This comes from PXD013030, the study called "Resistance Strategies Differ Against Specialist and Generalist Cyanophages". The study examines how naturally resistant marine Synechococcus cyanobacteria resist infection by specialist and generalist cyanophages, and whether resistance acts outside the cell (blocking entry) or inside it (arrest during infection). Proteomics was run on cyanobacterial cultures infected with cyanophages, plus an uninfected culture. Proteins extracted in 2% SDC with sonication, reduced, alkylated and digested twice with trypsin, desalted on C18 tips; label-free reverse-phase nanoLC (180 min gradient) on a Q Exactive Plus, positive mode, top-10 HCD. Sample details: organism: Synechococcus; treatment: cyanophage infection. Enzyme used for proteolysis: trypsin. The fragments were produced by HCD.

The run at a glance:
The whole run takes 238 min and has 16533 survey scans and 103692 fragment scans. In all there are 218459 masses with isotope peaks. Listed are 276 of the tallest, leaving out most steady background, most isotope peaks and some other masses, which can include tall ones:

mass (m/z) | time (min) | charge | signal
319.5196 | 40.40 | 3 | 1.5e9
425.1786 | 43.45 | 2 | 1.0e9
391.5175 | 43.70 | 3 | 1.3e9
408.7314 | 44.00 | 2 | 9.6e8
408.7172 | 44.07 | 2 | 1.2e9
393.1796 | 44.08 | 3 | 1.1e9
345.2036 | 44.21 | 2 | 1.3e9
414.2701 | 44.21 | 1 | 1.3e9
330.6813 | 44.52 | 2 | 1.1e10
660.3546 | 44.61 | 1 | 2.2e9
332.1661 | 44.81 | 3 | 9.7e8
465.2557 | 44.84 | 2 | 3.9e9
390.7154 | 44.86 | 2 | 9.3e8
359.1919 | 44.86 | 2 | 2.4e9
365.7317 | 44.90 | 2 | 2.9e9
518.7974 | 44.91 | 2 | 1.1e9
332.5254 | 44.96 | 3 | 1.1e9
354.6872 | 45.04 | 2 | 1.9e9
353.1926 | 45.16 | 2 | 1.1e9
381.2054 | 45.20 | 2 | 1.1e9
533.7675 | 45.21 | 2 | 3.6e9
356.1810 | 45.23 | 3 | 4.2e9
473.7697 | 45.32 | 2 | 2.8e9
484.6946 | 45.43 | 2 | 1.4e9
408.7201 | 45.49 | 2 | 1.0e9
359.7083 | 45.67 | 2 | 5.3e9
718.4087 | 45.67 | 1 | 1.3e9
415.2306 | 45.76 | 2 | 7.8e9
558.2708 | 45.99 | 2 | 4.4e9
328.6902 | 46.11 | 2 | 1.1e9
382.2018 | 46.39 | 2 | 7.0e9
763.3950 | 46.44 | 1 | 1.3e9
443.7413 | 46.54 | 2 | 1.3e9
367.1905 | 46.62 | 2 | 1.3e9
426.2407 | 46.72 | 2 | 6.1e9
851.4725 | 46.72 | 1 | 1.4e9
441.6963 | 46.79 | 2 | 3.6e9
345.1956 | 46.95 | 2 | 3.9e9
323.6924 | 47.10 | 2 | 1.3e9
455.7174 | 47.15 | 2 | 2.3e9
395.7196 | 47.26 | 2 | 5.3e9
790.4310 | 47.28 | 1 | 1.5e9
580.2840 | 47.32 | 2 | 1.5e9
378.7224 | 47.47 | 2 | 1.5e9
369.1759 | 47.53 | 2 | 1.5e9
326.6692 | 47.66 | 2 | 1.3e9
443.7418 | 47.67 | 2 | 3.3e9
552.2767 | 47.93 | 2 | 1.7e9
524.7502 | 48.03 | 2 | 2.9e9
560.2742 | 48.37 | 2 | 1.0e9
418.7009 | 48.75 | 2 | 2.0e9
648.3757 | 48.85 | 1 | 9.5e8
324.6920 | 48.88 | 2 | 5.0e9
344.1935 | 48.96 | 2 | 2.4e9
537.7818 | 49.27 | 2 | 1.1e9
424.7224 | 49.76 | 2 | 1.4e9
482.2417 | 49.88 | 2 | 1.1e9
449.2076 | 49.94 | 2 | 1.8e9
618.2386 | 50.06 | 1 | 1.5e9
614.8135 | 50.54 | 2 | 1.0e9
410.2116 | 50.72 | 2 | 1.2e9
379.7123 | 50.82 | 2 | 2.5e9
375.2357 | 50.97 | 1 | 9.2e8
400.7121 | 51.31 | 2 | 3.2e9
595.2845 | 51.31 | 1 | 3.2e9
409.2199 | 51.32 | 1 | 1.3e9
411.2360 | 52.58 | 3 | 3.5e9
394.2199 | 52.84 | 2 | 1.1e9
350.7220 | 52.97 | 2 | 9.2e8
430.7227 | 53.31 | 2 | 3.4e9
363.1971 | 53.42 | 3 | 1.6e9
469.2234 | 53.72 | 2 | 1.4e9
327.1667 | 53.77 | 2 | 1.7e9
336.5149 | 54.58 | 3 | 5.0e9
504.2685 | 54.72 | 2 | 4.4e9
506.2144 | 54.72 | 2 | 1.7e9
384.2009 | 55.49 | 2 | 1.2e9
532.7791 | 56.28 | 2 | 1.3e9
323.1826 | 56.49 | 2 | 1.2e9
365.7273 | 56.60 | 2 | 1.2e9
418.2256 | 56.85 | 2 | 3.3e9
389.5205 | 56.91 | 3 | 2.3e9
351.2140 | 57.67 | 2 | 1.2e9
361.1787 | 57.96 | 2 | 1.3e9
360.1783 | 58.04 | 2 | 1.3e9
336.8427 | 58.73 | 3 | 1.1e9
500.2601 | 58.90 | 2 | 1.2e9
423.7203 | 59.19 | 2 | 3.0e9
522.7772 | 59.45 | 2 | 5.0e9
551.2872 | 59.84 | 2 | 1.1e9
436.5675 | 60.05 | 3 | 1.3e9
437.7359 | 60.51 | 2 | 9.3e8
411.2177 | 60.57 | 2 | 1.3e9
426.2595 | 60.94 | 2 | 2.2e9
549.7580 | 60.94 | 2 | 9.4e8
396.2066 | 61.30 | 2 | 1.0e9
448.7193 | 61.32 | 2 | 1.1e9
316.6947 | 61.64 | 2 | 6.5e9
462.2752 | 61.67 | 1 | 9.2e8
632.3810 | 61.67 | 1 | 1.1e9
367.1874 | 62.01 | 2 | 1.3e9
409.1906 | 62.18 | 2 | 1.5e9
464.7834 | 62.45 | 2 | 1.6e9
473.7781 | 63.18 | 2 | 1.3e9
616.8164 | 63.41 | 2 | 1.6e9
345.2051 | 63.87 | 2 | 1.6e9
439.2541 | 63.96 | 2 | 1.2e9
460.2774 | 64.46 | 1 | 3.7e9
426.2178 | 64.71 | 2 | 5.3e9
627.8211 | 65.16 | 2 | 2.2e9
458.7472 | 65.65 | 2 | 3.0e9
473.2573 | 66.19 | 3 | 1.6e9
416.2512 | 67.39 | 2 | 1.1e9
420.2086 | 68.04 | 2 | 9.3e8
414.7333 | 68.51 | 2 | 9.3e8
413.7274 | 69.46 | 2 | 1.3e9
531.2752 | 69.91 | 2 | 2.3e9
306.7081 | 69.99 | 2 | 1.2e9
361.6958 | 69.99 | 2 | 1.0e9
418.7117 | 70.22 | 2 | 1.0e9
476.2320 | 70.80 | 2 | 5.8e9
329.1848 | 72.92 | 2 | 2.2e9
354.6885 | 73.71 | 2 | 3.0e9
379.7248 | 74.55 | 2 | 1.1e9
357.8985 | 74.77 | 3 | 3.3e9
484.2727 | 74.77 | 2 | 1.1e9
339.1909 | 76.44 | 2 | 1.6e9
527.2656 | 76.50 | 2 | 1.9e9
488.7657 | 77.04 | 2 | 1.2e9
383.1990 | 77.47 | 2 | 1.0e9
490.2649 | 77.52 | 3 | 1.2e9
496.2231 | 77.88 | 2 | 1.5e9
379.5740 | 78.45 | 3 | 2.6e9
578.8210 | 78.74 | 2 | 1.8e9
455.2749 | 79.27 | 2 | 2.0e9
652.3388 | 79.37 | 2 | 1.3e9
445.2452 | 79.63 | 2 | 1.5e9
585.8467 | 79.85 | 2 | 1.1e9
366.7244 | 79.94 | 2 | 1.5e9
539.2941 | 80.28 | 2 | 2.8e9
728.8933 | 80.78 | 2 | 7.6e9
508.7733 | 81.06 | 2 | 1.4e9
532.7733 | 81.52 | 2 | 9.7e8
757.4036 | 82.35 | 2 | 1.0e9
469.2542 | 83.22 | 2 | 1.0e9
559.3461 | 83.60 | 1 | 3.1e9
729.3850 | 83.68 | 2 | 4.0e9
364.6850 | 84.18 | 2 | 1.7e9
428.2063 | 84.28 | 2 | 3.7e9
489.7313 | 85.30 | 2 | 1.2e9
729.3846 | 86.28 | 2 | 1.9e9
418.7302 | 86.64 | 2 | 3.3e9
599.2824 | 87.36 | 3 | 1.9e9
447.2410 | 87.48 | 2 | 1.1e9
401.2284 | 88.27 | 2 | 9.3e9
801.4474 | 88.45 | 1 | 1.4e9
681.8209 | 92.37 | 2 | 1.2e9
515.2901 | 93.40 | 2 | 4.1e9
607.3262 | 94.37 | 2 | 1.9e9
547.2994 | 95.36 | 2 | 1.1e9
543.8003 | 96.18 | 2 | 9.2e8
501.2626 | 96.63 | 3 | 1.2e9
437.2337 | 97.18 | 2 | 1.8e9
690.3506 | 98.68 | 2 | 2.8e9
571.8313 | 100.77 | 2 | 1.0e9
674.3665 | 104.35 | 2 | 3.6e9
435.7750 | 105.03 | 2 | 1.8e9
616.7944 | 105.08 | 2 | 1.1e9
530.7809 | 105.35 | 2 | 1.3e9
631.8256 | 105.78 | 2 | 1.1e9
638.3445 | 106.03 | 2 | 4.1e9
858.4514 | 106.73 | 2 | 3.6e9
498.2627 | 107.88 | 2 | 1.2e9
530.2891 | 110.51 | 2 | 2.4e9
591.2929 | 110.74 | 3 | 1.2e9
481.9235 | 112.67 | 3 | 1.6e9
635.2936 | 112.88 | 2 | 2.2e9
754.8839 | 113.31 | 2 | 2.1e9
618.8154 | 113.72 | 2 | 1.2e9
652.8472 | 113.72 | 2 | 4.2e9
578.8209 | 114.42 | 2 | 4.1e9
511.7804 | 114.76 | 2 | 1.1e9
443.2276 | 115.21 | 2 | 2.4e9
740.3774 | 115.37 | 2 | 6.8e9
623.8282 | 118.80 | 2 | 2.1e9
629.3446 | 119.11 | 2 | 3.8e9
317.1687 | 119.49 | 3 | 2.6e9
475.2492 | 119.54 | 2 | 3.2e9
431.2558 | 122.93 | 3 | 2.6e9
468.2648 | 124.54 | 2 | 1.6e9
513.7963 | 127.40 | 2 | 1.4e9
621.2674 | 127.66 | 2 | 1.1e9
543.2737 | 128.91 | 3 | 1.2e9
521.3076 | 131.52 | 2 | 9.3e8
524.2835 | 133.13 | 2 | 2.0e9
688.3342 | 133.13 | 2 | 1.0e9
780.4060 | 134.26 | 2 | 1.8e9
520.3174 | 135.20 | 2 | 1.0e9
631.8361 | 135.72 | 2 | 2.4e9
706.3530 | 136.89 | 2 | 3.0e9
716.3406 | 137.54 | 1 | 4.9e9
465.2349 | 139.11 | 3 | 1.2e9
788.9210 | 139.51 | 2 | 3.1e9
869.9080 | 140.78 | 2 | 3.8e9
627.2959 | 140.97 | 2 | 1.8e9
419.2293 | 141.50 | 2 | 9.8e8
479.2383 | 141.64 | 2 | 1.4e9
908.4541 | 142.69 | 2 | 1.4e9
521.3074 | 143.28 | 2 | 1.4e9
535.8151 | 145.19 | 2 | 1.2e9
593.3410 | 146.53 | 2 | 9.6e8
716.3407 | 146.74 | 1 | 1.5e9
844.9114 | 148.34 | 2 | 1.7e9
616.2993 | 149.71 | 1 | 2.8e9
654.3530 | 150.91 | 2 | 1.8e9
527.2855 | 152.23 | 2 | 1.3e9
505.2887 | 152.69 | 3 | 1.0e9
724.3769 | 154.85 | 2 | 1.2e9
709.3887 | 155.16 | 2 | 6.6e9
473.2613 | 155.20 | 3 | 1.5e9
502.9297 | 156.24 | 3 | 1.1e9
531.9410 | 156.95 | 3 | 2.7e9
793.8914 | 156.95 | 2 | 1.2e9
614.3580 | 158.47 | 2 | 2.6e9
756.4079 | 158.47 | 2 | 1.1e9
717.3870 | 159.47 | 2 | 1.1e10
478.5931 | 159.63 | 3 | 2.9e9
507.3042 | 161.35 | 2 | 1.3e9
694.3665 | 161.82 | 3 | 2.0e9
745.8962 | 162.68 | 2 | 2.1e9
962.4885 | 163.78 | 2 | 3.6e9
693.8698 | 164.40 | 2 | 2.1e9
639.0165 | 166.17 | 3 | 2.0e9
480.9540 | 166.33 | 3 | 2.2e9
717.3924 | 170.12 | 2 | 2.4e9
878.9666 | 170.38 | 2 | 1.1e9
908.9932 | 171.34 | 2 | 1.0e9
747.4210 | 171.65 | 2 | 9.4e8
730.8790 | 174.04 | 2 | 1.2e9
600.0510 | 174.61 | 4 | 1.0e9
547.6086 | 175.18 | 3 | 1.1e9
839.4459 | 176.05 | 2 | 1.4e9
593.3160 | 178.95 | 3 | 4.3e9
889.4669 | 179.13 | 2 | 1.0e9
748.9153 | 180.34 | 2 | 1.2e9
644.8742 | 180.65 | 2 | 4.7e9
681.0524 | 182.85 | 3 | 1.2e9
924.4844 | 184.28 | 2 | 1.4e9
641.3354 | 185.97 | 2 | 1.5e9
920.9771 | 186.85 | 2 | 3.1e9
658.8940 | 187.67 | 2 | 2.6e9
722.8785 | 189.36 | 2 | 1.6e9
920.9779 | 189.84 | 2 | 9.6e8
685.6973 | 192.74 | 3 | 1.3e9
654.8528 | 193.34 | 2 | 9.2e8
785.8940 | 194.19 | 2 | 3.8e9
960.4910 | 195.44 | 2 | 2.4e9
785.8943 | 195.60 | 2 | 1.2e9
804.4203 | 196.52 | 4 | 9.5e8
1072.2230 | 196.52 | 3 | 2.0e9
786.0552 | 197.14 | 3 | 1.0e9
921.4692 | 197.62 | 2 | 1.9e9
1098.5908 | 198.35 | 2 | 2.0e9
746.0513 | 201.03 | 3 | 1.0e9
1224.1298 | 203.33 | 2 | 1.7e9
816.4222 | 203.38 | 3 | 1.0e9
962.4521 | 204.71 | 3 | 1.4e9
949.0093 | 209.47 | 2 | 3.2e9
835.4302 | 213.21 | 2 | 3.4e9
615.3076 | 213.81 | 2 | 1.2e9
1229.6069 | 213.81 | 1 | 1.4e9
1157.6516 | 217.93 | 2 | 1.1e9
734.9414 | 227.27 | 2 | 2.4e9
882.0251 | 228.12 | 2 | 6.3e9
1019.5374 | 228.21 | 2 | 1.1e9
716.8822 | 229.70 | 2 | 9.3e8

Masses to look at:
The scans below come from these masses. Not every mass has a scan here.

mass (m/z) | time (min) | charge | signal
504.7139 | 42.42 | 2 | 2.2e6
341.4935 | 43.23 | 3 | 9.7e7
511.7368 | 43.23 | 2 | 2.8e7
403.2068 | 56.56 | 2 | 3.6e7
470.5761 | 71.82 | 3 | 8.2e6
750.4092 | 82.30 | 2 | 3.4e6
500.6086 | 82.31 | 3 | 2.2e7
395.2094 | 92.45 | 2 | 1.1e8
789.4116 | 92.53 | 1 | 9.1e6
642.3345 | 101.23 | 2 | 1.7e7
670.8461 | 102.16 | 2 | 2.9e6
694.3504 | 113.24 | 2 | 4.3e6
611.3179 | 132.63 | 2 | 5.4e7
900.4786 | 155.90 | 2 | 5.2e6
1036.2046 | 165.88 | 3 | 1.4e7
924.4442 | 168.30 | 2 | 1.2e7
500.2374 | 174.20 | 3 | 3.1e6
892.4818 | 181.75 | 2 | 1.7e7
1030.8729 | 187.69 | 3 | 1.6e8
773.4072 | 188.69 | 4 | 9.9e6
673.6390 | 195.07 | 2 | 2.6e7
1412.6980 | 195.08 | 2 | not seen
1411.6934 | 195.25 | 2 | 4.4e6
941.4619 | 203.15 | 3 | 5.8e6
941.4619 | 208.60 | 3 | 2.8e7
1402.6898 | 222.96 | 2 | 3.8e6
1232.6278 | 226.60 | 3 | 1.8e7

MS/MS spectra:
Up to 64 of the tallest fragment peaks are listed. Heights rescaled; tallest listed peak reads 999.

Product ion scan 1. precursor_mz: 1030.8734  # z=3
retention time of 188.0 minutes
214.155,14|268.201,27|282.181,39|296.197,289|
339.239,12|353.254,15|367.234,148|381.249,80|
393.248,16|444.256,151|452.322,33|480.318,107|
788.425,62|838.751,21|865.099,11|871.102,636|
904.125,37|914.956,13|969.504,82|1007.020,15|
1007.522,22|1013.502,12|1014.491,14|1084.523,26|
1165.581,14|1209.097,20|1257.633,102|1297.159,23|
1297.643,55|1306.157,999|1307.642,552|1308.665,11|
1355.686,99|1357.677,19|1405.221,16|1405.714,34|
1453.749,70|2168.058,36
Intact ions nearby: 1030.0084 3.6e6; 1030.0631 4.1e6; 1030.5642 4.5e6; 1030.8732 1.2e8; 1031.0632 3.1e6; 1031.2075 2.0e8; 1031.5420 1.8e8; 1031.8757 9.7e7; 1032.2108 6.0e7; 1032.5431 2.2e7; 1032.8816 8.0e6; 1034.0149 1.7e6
Labelled peaks:
282.181 → b3
296.197 → PVV internal
353.254 → a4
381.249 → b4
393.248 → PVVP internal
444.256 → y4
452.322 → a5
480.318 → b5
914.956 → y16^2
969.504 → y27^3
1007.020 → y18^2
1007.522 → y18^2 isotope
1165.581 → y21^2
1209.097 → y22^2
1257.633 → y23^2
1297.643 → y24-17^2
1306.157 → y24^2
1355.686 → y25^2
1405.221 → y26^2
1405.714 → y26^2 isotope
1453.749 → y27^2
Possible identities:
1. AIPVVPPSSTEALGWSFRPSPNLQDAPTR	good

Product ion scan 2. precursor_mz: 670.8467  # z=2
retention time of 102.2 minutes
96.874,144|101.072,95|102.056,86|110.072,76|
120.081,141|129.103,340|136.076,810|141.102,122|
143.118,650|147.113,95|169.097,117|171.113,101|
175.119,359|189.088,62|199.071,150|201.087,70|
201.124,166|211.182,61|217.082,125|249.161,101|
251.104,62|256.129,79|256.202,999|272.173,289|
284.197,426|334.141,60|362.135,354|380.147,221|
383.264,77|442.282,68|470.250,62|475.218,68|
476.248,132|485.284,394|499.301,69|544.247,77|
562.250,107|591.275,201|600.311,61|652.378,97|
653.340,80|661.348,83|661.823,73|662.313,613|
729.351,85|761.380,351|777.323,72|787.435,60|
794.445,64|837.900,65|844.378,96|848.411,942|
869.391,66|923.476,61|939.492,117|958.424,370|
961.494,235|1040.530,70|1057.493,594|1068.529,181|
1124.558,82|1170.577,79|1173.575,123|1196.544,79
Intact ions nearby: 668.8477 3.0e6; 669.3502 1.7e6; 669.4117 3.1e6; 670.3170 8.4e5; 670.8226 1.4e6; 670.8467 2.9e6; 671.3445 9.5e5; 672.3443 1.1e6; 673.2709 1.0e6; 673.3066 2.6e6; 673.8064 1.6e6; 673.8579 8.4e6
Labelled peaks:
102.056 → immonium E
143.118 → a1
171.113 → b1
175.119 → y1
256.202 → a2
284.197 → b2
383.264 → b3
485.284 → y4
600.311 → y5
729.351 → y6
844.378 → y7
958.424 → y8
1057.493 → y9
1170.577 → y10
Possible identities:
1. (cam)-LLVNDEDPNVR	good

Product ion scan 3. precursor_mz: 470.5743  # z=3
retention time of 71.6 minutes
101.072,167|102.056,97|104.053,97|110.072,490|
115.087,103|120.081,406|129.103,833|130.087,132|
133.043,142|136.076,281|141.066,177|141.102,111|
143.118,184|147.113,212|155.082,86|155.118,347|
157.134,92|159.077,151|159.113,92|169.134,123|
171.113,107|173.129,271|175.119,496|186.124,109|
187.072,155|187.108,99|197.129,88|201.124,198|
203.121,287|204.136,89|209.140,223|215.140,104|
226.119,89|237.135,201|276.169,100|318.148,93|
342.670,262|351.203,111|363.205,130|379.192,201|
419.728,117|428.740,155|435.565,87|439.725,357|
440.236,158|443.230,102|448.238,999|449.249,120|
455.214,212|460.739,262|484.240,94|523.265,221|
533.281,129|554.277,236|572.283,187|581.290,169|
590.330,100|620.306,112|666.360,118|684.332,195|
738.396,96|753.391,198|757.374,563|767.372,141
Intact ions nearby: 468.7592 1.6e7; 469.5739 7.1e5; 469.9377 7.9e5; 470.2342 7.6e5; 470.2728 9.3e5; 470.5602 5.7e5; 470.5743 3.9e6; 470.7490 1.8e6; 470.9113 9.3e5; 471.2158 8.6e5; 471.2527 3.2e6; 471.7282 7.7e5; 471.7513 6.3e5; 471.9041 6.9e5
Labelled peaks:
104.053 → immonium M
110.072 → immonium H
120.081 → immonium F
175.119 → y1
209.140 → a2
237.135 → b2
318.148 → VAM(ox) internal
379.192 → y6^2
443.230 → M(ox)VVP internal
523.265 → y4
554.277 → b5
757.374 → y6
Possible identities:
1. HVAM(ox)VVPHSFNR	good

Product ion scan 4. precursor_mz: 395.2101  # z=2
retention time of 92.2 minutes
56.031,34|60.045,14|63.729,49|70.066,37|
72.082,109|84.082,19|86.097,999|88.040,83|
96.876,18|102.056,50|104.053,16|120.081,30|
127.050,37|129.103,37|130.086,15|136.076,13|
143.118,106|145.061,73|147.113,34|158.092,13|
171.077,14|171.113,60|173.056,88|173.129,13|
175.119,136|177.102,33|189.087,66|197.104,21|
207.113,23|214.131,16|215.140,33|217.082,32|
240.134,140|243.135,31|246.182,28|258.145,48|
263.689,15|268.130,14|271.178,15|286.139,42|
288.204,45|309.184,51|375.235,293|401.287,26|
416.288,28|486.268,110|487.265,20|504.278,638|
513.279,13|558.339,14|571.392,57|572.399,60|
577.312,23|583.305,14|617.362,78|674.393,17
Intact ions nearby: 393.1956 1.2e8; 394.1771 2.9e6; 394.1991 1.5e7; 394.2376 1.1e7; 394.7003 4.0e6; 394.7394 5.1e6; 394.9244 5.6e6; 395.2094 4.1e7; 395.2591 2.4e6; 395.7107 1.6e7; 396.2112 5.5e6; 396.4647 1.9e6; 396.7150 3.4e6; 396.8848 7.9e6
Labelled peaks:
60.045 → immonium S
86.097 → immonium L/I
88.040 → a1
102.056 → immonium E
143.118 → GL-28 internal
145.061 → a2
158.092 → y1-17
171.113 → GL internal
173.056 → b2
175.119 → y1
189.087 → ES-28 internal
215.140 → LE-28 internal
217.082 → ES internal
243.135 → LE internal
258.145 → a3
268.130 → b3-18
271.178 → y2-17
286.139 → b3
288.204 → y2
309.184 → y5^2
375.235 → y3
486.268 → y4-18
504.278 → y4
617.362 → y5
Possible identities:
1. DGLESLR	firm

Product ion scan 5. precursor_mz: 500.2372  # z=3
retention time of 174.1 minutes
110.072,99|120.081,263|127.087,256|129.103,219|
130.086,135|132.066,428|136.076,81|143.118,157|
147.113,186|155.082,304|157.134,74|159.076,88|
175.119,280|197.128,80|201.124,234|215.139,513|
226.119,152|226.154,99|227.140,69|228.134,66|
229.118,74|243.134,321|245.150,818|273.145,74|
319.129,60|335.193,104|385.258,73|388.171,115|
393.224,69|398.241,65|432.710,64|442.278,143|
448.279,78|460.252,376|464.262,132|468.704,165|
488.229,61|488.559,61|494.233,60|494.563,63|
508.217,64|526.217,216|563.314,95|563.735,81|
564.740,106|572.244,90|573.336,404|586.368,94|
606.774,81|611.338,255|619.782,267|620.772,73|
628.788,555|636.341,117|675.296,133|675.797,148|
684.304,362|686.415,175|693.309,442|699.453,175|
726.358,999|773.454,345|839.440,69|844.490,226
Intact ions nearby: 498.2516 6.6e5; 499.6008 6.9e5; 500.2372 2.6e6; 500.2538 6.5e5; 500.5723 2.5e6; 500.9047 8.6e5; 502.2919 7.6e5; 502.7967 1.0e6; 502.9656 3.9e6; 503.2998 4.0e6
Labelled peaks:
129.103 → y1-18
130.086 → y1-17
147.113 → y1
215.139 → a2
243.134 → b2
335.193 → y3
448.279 → y4
494.233 → precursor-18^3
494.563 → precursor-17^3
508.217 → y9^2
563.735 → y10-17^2
572.244 → y10^2
619.782 → y11-18^2
628.788 → y11^2
684.304 → y12-18^2
693.309 → y12^2
Possible identities:
1. LEIQDIADDISTK with a calcium ion in place of two protons (+37.947 Da) (unlocalised)	good

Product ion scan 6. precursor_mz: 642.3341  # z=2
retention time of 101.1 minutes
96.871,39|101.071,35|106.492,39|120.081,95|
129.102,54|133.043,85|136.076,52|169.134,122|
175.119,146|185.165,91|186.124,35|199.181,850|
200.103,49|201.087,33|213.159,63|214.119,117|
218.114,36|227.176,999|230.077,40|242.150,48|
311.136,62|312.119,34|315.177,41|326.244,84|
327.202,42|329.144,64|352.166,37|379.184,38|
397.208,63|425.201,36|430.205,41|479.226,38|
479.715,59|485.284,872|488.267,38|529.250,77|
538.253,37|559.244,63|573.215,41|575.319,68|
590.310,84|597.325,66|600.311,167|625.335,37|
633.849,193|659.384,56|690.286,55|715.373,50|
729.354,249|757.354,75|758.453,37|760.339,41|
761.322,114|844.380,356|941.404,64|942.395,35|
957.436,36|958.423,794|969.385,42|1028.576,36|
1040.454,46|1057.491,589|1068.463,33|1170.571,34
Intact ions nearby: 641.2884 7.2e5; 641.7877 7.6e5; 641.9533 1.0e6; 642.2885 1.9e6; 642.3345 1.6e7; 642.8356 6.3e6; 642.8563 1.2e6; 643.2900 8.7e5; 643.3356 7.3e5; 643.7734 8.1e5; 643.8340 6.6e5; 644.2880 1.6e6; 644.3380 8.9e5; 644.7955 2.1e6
Against scan 2, the neutral mass is about 57.03 Da lighter. The peaks in common include that scan's y1, y4, y5, y6, y7, y8, y9 and y10. Moved by the same mass: that scan's b2 to 227.176, b3 to 326.244.
Labelled peaks:
175.119 → y1
185.165 → LV-28 internal
186.124 → VN-28 internal
199.181 → a2
213.159 → LV internal
214.119 → VN internal
227.176 → b2
230.077 → ND internal
326.244 → b3
327.202 → LVN internal
329.144 → VND internal
479.715 → y8^2
485.284 → y4
529.250 → y9^2
600.311 → y5
729.354 → y6
844.380 → y7
941.404 → y8-17
958.423 → y8
1057.491 → y9
1170.571 → y10
Possible identities:
1. LLVNDEDPNVR	firm

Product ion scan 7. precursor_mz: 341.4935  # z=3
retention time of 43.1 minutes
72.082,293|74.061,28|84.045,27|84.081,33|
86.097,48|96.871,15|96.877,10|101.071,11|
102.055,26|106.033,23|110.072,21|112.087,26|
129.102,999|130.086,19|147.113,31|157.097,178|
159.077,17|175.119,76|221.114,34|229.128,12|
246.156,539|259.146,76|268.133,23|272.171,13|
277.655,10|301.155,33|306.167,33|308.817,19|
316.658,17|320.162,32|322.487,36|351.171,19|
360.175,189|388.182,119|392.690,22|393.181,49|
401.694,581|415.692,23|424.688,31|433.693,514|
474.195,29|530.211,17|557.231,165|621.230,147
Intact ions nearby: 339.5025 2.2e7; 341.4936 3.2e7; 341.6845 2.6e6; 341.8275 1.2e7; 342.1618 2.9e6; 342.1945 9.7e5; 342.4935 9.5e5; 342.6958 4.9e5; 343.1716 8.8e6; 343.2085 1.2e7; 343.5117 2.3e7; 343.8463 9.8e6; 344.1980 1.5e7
Labelled peaks:
72.082 → immonium V
112.087 → immonium R-17
129.102 → a2
157.097 → b2
175.119 → y1
229.128 → y2-17
246.156 → y2
259.146 → y4^2
316.658 → y5^2
320.162 → precursor-64^3
322.487 → y8^3
351.171 → y6-18^2
360.175 → y6^2
401.694 → y7-64^2
433.693 → y7^2
474.195 → SDRD internal
Possible identities:
1. GVM(ox)SDRDAR	firm

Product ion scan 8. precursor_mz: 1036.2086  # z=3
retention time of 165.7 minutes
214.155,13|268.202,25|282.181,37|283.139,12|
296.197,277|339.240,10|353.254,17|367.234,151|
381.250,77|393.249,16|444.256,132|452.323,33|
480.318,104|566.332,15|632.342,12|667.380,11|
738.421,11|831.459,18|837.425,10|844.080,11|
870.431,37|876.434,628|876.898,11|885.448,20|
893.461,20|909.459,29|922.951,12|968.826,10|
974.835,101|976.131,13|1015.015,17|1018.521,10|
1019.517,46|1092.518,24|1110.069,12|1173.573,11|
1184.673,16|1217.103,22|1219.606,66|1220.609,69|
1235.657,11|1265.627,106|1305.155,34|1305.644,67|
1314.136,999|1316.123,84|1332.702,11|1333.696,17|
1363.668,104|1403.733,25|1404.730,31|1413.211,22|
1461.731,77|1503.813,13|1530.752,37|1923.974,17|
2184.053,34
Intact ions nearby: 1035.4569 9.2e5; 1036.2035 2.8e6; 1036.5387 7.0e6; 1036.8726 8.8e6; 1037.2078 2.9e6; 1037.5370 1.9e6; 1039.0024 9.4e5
Labelled peaks:
282.181 → b3
296.197 → PVV internal
353.254 → a4
381.250 → b4
393.249 → PVVP internal
444.256 → y4
452.323 → a5
480.318 → b5
885.448 → y15-18^2
922.951 → y16^2
1015.015 → y18^2
1173.573 → y21^2
1217.103 → y22^2
1265.627 → y23^2
1305.155 → y24-18^2
1305.644 → y24-17^2
1314.136 → y24^2
1333.696 → y12-18
1363.668 → y25^2
1413.211 → y26^2
1461.731 → y27^2
Possible identities:
1. AIPVVPPSSTEALGW(ox)SFRPSPNLQDAPTR	speculative

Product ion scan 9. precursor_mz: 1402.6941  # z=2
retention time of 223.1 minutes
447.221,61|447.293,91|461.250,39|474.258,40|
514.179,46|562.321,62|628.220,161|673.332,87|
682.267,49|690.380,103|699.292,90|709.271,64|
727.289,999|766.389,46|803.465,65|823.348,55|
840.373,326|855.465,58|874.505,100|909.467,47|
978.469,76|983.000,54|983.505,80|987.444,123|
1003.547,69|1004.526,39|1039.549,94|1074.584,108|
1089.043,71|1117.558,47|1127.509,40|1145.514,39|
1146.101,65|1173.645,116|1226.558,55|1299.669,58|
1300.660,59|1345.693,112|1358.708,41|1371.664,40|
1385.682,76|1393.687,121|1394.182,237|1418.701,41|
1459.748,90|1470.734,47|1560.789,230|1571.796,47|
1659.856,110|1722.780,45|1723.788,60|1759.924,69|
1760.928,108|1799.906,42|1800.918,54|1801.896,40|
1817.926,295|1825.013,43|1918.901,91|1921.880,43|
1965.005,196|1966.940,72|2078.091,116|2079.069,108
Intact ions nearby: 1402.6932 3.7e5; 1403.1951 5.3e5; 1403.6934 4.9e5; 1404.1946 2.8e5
Labelled peaks:
447.293 → y4
514.179 → b5
562.321 → y5
628.220 → b6
690.380 → y6
699.292 → a7
709.271 → b7-18
727.289 → b7
803.465 → y7
823.348 → b8-17
840.373 → b8
874.505 → y8
909.467 → y18^2
983.000 → y19^2
983.505 → y19^2 isotope
987.444 → b9
1003.547 → y9
1039.549 → y20^2
1074.584 → y10
1127.509 → b11-18
1145.514 → b11
1146.101 → y22^2
1173.645 → y11
1226.558 → b12-18
1345.693 → y13
1393.687 → precursor-18^2
1394.182 → precursor-17^2
1459.748 → y14
1560.789 → y15
1659.856 → y16
1760.928 → y17
1799.906 → y18-18
1800.918 → y18-17
1817.926 → y18
1965.005 → y19
2078.091 → y20
Possible identities:
1. (pyro)-QTGEDNVLFGTVTNGDVAEAIQDATKK	good

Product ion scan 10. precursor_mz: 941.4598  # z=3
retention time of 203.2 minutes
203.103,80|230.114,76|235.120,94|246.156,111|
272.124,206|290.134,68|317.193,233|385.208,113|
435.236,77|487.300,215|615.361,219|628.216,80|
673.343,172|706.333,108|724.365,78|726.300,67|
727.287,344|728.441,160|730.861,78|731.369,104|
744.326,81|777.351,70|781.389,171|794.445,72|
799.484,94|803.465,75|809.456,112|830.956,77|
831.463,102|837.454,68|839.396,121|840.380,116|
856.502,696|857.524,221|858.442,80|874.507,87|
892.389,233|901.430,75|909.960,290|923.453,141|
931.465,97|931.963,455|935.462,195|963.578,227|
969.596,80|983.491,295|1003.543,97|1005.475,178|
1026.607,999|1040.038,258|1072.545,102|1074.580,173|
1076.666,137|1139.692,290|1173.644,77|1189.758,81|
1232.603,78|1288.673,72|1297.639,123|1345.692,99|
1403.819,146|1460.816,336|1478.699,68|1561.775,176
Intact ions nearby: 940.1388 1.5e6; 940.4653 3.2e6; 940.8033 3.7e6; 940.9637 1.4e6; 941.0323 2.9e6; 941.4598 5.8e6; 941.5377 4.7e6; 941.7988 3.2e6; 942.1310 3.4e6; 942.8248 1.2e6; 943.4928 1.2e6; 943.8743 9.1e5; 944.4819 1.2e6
Against scan 9, the neutral mass is about 17.98 Da heavier. The peaks in common include that scan's y7, y8, y9, y10, y11 and y13.
Labelled peaks:
230.114 → b2
272.124 → GDV internal
385.208 → AEAI internal
628.216 → b6-17
673.343 → y13^2
726.300 → b7-18
727.287 → b7-17
730.861 → y14^2
731.369 → y14^2 isotope
744.326 → b7
781.389 → y15^2
803.465 → y7
839.396 → b8-18
840.380 → b8-17
856.502 → y8-18
874.507 → y8
901.430 → y18-17^2
909.960 → y18^2
935.462 → precursor-18^3
983.491 → y19^2
1003.543 → y9
1040.038 → y20^2
1074.580 → y10
1173.644 → y11
1288.673 → y12
1345.692 → y13
1561.775 → y15
Possible identities:
1. QTGEDNVLFGTVTN(deam)GDVAEAIQDATKK	firm

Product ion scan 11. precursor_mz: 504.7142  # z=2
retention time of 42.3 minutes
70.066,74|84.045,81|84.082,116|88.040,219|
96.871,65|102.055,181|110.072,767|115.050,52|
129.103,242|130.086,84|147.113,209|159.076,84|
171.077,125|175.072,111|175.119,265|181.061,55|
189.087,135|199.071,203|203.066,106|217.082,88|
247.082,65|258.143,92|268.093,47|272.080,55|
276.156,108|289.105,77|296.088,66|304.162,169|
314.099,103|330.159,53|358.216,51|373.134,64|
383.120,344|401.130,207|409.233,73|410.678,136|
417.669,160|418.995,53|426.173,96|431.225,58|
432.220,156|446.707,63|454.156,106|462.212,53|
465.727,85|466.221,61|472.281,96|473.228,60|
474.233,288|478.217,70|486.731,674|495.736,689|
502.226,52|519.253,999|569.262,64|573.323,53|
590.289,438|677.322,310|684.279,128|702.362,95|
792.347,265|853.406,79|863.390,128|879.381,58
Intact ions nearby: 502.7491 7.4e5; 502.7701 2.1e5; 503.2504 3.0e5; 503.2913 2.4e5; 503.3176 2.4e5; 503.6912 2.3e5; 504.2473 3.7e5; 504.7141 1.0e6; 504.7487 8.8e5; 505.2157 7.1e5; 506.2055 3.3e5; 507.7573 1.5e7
Labelled peaks:
84.045 → immonium E-18
88.040 → immonium D
102.055 → a1
175.119 → y1
189.087 → a2
199.071 → b2-18
217.082 → b2
304.162 → y2
314.099 → b3-18
330.159 → y6-18^2
401.130 → b4-18
432.220 → y3
502.226 → y4-17
519.253 → y4
590.289 → y5
677.322 → y6
792.347 → y7
879.381 → y8
Possible identities:
1. ESDSASQER	firm

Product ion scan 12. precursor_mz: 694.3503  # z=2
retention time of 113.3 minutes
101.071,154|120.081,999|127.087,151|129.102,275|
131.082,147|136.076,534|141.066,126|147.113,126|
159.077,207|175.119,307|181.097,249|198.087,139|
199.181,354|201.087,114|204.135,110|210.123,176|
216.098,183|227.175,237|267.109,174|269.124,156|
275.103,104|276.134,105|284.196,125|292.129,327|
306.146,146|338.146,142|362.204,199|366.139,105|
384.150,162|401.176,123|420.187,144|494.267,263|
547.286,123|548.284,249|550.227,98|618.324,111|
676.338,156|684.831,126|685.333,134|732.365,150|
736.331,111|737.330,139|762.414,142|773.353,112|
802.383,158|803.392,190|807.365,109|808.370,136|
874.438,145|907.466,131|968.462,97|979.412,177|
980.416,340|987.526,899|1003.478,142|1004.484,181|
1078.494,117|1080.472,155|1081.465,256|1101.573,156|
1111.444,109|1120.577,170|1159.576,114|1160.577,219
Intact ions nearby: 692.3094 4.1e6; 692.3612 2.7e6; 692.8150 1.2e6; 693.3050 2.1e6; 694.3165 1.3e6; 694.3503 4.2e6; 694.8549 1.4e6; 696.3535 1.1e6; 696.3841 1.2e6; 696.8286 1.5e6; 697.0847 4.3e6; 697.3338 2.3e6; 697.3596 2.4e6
Labelled peaks:
101.071 → a2
129.102 → y1-18
147.113 → y1
198.087 → b3-18
204.135 → y2
216.098 → b3
269.124 → b4-18
362.204 → y4
384.150 → b5-17
401.176 → b5
494.267 → y9^2
548.284 → y5
762.414 → y7
987.526 → y9
1101.573 → y10
Possible identities:
1. AGSANPQTLWGTGK	firm
Likely co-fragmented peptide: LIGVEAAGDGVATGR (2+, m/z 693.37): y1 175.119, b2 227.175, b3 284.196, y8 732.365, y10 874.438, y11 1003.478, y13 1159.576

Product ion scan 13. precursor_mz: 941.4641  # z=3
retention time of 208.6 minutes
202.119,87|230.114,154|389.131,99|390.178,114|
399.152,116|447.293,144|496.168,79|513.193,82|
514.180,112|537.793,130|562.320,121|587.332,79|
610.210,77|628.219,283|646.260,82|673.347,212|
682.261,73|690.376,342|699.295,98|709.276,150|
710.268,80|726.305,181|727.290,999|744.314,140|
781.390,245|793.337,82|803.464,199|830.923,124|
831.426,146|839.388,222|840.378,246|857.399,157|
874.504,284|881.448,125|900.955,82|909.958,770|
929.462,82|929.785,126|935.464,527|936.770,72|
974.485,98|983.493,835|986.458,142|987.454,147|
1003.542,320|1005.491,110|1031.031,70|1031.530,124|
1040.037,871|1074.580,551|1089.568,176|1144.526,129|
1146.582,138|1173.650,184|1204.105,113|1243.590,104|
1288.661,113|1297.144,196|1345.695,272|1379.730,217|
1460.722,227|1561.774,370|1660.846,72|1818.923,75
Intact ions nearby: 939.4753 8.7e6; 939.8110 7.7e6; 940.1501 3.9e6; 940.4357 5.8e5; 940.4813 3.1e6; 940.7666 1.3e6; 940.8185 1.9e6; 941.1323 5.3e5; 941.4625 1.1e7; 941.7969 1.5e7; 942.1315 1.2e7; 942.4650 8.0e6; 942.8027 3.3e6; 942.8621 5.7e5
The same precursor as scan 10, but 5 min later. Recurring here: scan 10's y11, y13, y13^2, y15, y15^2, y18^2, y19^2 and y20^2.
Labelled peaks:
202.119 → a2
230.114 → b2
389.131 → TN(deam)GD internal
399.152 → b4-17
447.293 → y4
513.193 → b5-18
514.180 → b5-17
537.793 → y10^2
562.320 → y5
587.332 → y11^2
628.219 → b6-17
673.347 → y13^2
690.376 → y6
726.305 → b7-18
727.290 → b7-17
744.314 → b7
781.390 → y15^2
803.464 → y7
830.923 → y16^2
831.426 → y16^2 isotope
839.388 → b8-18
840.378 → b8-17
857.399 → b8
874.504 → y8
881.448 → y17^2
900.955 → y18-18^2
909.958 → y18^2
935.464 → precursor-18^3
974.485 → y19-18^2
983.493 → y19^2
986.458 → b9-18
987.454 → b9-18 isotope
1003.542 → y9
1031.031 → y20-18^2
1031.530 → y20-17^2
1040.037 → y20^2
1074.580 → y10
1089.568 → y21^2
1144.526 → b11-18
1146.582 → y22^2
1173.650 → y11
1204.105 → y23^2
1243.590 → b12-18
1297.144 → y25^2
1345.695 → y13
1460.722 → y14
1561.774 → y15
1660.846 → y16
1818.923 → y18
Possible identities:
1. QTGEDNVLFGTVTN(deam)GDVAEAIQDATKK	firm

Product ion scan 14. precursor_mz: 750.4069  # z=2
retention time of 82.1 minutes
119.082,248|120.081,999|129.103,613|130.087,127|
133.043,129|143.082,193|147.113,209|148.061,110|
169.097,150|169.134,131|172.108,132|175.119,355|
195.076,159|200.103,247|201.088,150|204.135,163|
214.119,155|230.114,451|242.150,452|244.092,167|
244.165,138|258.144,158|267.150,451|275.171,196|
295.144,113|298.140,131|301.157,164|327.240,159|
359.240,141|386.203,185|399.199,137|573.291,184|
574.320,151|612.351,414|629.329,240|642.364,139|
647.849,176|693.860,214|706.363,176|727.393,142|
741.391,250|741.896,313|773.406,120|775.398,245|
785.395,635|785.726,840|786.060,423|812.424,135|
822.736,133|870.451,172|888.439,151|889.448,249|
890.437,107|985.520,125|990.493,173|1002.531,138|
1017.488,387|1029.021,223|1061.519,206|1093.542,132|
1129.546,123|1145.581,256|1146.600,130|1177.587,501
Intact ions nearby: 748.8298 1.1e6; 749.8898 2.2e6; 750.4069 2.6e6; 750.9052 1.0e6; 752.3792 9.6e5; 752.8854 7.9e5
Labelled peaks:
129.103 → y1-18
130.087 → y1-17
147.113 → y1
242.150 → b3
258.144 → y2-17
275.171 → y2
386.203 → y3-18
573.291 → y10^2
574.320 → y5
693.860 → y13^2
727.393 → b7
741.391 → precursor-18^2
741.896 → precursor-17^2
773.406 → y7
888.439 → y8
1017.488 → y9
1145.581 → y10
Possible identities:
1. IGALKEDQAGLEQK	firm

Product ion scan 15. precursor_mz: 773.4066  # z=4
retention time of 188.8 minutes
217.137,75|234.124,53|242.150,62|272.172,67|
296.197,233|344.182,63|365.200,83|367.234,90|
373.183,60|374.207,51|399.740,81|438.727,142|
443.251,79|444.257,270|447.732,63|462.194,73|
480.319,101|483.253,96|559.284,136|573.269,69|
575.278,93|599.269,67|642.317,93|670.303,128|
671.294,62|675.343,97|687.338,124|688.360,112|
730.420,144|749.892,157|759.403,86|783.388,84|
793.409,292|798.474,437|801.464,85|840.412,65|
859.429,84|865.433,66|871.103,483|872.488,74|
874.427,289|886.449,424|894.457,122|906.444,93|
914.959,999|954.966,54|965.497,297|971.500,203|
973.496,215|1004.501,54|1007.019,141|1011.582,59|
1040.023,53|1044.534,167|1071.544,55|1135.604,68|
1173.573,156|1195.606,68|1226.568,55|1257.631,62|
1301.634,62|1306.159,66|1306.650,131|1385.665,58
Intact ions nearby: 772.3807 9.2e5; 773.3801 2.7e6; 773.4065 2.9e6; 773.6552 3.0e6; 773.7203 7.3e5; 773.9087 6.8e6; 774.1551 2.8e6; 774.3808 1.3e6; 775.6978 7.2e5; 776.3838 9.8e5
The same neutral mass as scan 1, in a different charge state. Recurring here: that scan's b5, y4, y16^2, y18^2, y23^2 and y24^2.
Labelled peaks:
242.150 → LQ internal
296.197 → PVV internal
444.257 → y4
480.319 → b5
559.284 → y5
599.269 → PPSSTE internal
687.338 → y6
749.892 → y13^2
793.409 → y14^2
871.103 → y24^3
886.449 → y15^2
906.444 → y16-17^2
914.959 → y16^2
971.500 → y17^2
1007.019 → y18^2
1071.544 → y19^2
1195.606 → y11
1257.631 → y23^2
1306.159 → y24^2
1306.650 → y24^2 isotope
Possible identities:
1. AIPVVPPSSTEALGWSFRPSPNLQDAPTR	good

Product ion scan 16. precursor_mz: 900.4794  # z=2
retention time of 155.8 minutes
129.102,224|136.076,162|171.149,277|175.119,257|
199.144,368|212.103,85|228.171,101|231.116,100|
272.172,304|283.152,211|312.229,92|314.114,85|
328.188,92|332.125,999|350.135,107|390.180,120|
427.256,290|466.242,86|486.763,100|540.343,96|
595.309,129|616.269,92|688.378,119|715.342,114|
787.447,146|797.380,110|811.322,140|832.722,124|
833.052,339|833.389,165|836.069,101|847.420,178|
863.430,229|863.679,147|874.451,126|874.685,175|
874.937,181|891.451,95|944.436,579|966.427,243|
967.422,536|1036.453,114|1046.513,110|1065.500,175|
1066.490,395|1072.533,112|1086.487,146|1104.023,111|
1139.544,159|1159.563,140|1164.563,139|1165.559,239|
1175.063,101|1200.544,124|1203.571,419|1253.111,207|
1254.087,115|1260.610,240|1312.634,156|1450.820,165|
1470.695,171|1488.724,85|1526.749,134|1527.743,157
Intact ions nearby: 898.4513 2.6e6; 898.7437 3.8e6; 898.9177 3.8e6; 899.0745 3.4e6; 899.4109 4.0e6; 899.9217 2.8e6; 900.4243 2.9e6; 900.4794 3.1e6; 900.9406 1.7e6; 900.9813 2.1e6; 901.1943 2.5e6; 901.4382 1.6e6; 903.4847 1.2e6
Labelled peaks:
171.149 → a2
199.144 → b2
312.229 → b3
328.188 → VLD internal
332.125 → y2-18
350.135 → y2
427.256 → b4
540.343 → b5
595.309 → PPGTIE internal
944.436 → y8
1072.533 → y9
1159.563 → y10
1260.610 → y11
1450.820 → b14
1488.724 → y13
Possible identities:
1. VVLDITSKPPGTIEW(ox)E	fair

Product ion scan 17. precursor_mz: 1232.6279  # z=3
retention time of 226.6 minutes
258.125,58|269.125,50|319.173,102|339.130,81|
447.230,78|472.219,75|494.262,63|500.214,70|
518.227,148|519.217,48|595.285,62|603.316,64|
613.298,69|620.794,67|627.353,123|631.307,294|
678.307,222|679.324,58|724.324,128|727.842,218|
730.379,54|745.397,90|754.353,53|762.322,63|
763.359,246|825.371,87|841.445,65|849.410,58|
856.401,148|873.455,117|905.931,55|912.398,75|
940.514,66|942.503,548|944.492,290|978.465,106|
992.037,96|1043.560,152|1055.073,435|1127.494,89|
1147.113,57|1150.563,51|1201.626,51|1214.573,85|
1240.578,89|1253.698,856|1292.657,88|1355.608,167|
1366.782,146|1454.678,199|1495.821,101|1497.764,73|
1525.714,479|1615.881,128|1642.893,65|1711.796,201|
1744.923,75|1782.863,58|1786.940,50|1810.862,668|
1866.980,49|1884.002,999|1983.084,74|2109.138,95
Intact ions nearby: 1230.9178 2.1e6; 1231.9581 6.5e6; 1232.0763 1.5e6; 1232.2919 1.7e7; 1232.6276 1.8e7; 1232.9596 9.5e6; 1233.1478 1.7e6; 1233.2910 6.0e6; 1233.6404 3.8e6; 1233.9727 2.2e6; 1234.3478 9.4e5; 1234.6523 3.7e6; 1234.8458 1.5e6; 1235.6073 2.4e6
Labelled peaks:
258.125 → AW internal
319.173 → y3
447.230 → y4
472.219 → DVAW internal
518.227 → PGSFE internal
595.285 → b6
620.794 → b12^2
627.353 → y12^2
631.307 → PGSFEL internal
678.307 → b13^2
724.324 → b7
727.842 → b14^2
745.397 → y7
754.353 → b15-18^2
763.359 → b15^2
825.371 → b8
856.401 → b16^2
873.455 → y8
905.931 → b17^2
912.398 → b9
942.503 → y18^2
944.492 → y9
992.037 → y19^2
1043.560 → y10
1127.494 → b11
1240.578 → b12
1253.698 → y12
1355.608 → b13
1366.782 → y13
1454.678 → b14
1495.821 → y14
1525.714 → b15
1642.893 → y15
1711.796 → b16
1782.863 → a17
1786.940 → y17
1810.862 → b17
1866.980 → y18-17
1884.002 → y18
1983.084 → y19
Possible identities:
1. HGIDTAETSSQLDVAWVPGSFELPIVAQNLAQSGR via the M+2 peak	firm

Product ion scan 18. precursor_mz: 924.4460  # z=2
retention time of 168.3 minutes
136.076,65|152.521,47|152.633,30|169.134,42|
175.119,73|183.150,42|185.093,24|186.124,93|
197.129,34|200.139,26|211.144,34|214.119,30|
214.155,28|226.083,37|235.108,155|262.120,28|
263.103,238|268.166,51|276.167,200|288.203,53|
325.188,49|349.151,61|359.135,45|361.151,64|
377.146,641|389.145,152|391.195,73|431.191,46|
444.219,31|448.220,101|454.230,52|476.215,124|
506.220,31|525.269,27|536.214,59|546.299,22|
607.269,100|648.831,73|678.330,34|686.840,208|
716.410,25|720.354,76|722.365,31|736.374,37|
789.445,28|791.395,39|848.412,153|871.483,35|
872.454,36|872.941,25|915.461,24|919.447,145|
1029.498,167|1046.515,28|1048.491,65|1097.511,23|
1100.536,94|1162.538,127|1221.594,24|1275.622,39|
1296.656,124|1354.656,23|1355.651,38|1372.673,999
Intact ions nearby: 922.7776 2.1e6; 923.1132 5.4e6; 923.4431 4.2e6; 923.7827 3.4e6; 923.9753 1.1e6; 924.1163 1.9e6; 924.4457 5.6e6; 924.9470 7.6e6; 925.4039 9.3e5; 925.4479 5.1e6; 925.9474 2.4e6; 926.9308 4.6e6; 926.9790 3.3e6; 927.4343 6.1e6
Labelled peaks:
169.134 → VP-28 internal
175.119 → y1
183.150 → PL-28 internal
186.124 → NV-28 internal
197.129 → VP internal
211.144 → PL internal
214.119 → NV internal
235.108 → a2
262.120 → FN internal
263.103 → b2
276.167 → y2
325.188 → PLN internal
349.151 → a3
359.135 → b3-18
377.146 → b3
391.195 → y3
448.220 → a4
454.230 → PLNE internal
476.215 → b4
506.220 → y4
525.269 → PLNEA internal
607.269 → y5
678.330 → y13-17^2
686.840 → y13^2
720.354 → y6
736.374 → y14^2
791.395 → y7
848.412 → y8
919.447 → y9
1048.491 → y10
1162.538 → y11
1275.622 → y12
1354.656 → y13-18
1355.651 → y13-17
1372.673 → y13
Possible identities:
1. DFNVPLNEAGAITDDTR	firm

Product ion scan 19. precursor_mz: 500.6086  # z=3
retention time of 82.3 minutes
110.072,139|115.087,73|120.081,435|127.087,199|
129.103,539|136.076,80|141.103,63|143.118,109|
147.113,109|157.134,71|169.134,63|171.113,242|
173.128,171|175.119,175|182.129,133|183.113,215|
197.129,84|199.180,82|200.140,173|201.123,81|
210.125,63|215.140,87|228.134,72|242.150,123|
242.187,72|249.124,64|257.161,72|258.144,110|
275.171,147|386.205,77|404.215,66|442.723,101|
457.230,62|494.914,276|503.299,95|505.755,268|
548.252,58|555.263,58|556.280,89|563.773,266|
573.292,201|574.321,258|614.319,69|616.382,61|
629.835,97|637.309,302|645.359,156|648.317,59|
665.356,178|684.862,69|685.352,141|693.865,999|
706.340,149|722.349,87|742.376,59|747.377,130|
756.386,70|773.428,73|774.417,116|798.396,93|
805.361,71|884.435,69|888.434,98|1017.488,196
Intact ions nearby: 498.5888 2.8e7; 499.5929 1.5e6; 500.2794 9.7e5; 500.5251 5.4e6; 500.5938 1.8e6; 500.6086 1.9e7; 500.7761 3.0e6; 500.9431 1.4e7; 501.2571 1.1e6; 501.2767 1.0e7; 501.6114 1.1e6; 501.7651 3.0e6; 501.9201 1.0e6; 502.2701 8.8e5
The same neutral mass as scan 14, at another charge and at about the same time. The peaks in common include scan 14's b3, y1, y2, y5, y8, y9, y10^2 and y13^2.
Labelled peaks:
129.103 → y1-18
143.118 → a2
147.113 → y1
171.113 → b2
242.150 → b3
257.161 → y2-18
258.144 → y2-17
275.171 → y2
386.205 → y3-18
404.215 → y3
573.292 → y10^2
574.321 → y5
629.835 → y11^2
645.359 → y6
665.356 → y12^2
684.862 → y13-18^2
685.352 → y13-17^2
693.865 → y13^2
756.386 → y7-17
888.434 → y8
1017.488 → y9
Possible identities:
1. IGALKEDQAGLEQK	firm

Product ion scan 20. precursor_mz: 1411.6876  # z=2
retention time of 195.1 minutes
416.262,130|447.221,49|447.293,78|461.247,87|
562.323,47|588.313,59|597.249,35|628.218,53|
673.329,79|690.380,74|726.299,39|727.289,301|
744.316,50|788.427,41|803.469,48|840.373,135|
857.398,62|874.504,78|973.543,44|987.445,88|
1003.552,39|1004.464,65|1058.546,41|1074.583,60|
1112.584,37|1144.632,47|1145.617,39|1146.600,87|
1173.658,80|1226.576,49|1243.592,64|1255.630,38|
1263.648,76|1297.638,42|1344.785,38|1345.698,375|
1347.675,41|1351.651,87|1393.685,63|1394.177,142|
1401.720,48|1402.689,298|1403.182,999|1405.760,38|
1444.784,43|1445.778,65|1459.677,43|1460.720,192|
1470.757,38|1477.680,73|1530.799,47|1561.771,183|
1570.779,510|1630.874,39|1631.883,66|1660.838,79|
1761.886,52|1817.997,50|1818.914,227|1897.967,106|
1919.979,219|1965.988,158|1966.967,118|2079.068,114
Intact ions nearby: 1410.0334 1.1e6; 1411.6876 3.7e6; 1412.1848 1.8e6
Same neutral mass as scan 10, in a different charge state, but 8 min earlier. The peaks in common include that scan's b7, y7, y8, y9, y10, y11, y13 and y15.
Labelled peaks:
447.293 → y4
562.323 → y5
628.218 → b6-17
690.380 → y6
726.299 → b7-18
727.289 → b7-17
744.316 → b7
803.469 → y7
840.373 → b8-17
857.398 → b8
874.504 → y8
987.445 → b9-17
1003.552 → y9
1004.464 → b9
1074.583 → y10
1146.600 → y22^2
1173.658 → y11
1243.592 → b12-18
1345.698 → y13
1347.675 → y26^2
1402.689 → precursor-18^2
1403.182 → precursor-17^2
1459.677 → b14-18
1460.720 → y14
1477.680 → b14
1561.771 → y15
1660.838 → y16
1761.886 → y17
1818.914 → y18
1965.988 → y19
2079.068 → y20
Possible identities:
1. QTGEDNVLFGTVTN(deam)GDVAEAIQDATKK	firm

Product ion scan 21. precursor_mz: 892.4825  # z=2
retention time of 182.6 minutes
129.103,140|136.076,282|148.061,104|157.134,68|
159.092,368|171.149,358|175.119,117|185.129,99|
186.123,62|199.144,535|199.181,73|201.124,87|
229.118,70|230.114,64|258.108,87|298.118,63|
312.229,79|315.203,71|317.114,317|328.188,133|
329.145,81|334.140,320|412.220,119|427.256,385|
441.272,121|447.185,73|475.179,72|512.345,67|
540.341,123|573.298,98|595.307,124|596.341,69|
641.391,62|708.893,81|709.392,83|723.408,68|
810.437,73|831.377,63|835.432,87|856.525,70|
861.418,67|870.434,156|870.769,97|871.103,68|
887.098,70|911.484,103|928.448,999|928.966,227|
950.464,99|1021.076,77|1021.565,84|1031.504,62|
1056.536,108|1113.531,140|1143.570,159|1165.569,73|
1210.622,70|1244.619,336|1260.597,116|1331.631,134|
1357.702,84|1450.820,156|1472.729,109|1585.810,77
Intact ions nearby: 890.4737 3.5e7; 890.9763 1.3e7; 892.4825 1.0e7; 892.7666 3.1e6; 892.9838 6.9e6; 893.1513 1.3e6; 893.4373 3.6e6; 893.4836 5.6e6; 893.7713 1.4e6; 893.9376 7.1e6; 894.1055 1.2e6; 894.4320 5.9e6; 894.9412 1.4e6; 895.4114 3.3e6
Labelled peaks:
148.061 → y1
159.092 → immonium W
171.149 → a2
199.144 → b2
201.124 → LD-28 internal
229.118 → LD internal
312.229 → b3
328.188 → VLD internal
334.140 → y2
427.256 → b4
441.272 → VLDI internal
512.345 → a5
540.341 → b5
595.307 → PPGTIE internal
596.341 → b12-17^2
641.391 → b6
810.437 → b15-17^2
928.448 → y8
1056.536 → y9
1143.570 → y10
1244.619 → y11
1357.702 → y12
1450.820 → b14
1472.729 → y13
1585.810 → y14
Possible identities:
1. VVLDITSKPPGTIEWE	firm

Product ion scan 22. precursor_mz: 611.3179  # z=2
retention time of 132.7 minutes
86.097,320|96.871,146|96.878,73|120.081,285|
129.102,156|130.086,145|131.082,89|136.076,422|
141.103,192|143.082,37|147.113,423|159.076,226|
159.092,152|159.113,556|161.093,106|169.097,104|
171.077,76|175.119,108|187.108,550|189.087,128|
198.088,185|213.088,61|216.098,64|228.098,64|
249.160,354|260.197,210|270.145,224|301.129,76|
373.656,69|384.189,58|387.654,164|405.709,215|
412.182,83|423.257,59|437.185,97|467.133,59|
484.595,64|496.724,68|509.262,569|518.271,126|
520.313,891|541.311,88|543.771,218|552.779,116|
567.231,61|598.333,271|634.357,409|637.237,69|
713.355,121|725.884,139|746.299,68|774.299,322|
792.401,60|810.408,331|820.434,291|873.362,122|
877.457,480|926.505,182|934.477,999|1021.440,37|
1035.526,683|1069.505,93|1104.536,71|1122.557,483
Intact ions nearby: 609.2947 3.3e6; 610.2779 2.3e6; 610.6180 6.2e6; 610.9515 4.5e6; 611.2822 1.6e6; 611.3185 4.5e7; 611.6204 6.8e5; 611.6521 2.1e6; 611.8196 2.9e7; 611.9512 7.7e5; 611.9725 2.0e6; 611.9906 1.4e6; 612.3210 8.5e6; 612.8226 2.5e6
Labelled peaks:
86.097 → immonium L/I
129.102 → y1-18
130.086 → y1-17
131.082 → TG-28 internal
136.076 → immonium Y
147.113 → y1
159.076 → TG internal
159.092 → immonium W
159.113 → a2
161.093 → ST-28 internal
169.097 → b2-18
171.077 → ST-18 internal
187.108 → b2
189.087 → ST internal
198.088 → TGG-18 internal
216.098 → TGG internal
260.197 → y2
270.145 → b3-18
301.129 → WN internal
384.189 → b5-18
423.257 → y3
509.262 → y9-18^2
518.271 → y9^2
520.313 → y4
552.779 → y10-18^2
634.357 → y5
820.434 → y6
877.457 → y7
934.477 → y8
1035.526 → y9
1122.557 → y10
Possible identities:
1. VSTGGWNPYLK	firm

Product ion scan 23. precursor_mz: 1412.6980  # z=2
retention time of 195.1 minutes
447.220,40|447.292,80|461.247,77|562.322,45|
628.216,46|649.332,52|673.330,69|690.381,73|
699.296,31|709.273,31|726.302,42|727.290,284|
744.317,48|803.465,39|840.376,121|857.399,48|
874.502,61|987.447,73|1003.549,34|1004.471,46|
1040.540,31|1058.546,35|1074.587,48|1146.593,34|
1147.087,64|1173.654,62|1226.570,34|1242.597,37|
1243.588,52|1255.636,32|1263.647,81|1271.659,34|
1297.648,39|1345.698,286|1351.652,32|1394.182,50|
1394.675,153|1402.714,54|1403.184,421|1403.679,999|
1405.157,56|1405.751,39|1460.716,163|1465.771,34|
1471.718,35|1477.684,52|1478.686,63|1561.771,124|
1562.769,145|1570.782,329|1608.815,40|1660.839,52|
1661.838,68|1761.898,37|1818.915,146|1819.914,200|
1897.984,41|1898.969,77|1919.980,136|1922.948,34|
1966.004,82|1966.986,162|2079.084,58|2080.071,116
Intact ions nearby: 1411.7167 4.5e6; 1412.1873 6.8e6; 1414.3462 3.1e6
Labelled peaks:
447.292 → y4
562.322 → y5
628.216 → b6-17
690.381 → y6
726.302 → b7-18
727.290 → b7-17
744.317 → b7
803.465 → y7
840.376 → b8-17
857.399 → b8
874.502 → y8
987.447 → b9-17
1003.549 → y9
1004.471 → b9
1074.587 → y10
1146.593 → y22^2
1147.087 → y22^2 isotope
1173.654 → y11
1243.588 → b12-18
1271.659 → y12-17
1345.698 → y13
1403.184 → precursor-17^2
1403.679 → precursor-17^2 isotope
1460.716 → y14
1477.684 → b14
1478.686 → b14 isotope
1561.771 → y15
1562.769 → y15 isotope
1660.839 → y16
1661.838 → y16 isotope
1761.898 → y17
1818.915 → y18
1819.914 → y18 isotope
1966.004 → y19
2079.084 → y20
2080.071 → y20 isotope
Possible identities:
1. QTGEDNVLFGTVTN(deam)GDVAEAIQDATKK via the M+2 peak	good

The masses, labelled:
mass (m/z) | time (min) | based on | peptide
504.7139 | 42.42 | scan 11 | ESDSASQER
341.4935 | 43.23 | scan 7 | GVM(ox)SDRDAR
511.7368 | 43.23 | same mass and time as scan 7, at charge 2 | GVM(ox)SDRDAR
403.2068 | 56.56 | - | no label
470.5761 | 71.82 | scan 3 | HVAM(ox)VVPHSFNR
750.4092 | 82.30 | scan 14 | IGALKEDQAGLEQK
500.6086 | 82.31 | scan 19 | IGALKEDQAGLEQK
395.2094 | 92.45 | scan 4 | DGLESLR
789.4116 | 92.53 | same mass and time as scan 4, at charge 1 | DGLESLR
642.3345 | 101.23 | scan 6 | LLVNDEDPNVR
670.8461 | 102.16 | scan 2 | (cam)-LLVNDEDPNVR
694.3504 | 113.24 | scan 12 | AGSANPQTLWGTGK
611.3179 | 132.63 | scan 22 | VSTGGWNPYLK
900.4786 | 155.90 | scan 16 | VVLDITSKPPGTIEW(ox)E (uncertain)
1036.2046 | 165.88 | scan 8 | AIPVVPPSSTEALGW(ox)SFRPSPNLQDAPTR (only a guess)
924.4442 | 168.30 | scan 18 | DFNVPLNEAGAITDDTR
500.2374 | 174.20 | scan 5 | LEIQDIADDISTK plus a calcium ion in place of two protons (+37.947 Da), site not determined
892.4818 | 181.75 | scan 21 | VVLDITSKPPGTIEWE
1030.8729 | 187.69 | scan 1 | AIPVVPPSSTEALGWSFRPSPNLQDAPTR
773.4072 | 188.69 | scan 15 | AIPVVPPSSTEALGWSFRPSPNLQDAPTR
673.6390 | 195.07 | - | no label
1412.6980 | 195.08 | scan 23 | QTGEDNVLFGTVTN(deam)GDVAEAIQDATKK via the M+2 peak
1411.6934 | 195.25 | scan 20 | QTGEDNVLFGTVTN(deam)GDVAEAIQDATKK
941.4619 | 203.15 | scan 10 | QTGEDNVLFGTVTN(deam)GDVAEAIQDATKK
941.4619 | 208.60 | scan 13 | QTGEDNVLFGTVTN(deam)GDVAEAIQDATKK
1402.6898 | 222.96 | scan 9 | (pyro)-QTGEDNVLFGTVTNGDVAEAIQDATKK
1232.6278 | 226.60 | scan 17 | HGIDTAETSSQLDVAWVPGSFELPIVAQNLAQSGR via the M+2 peak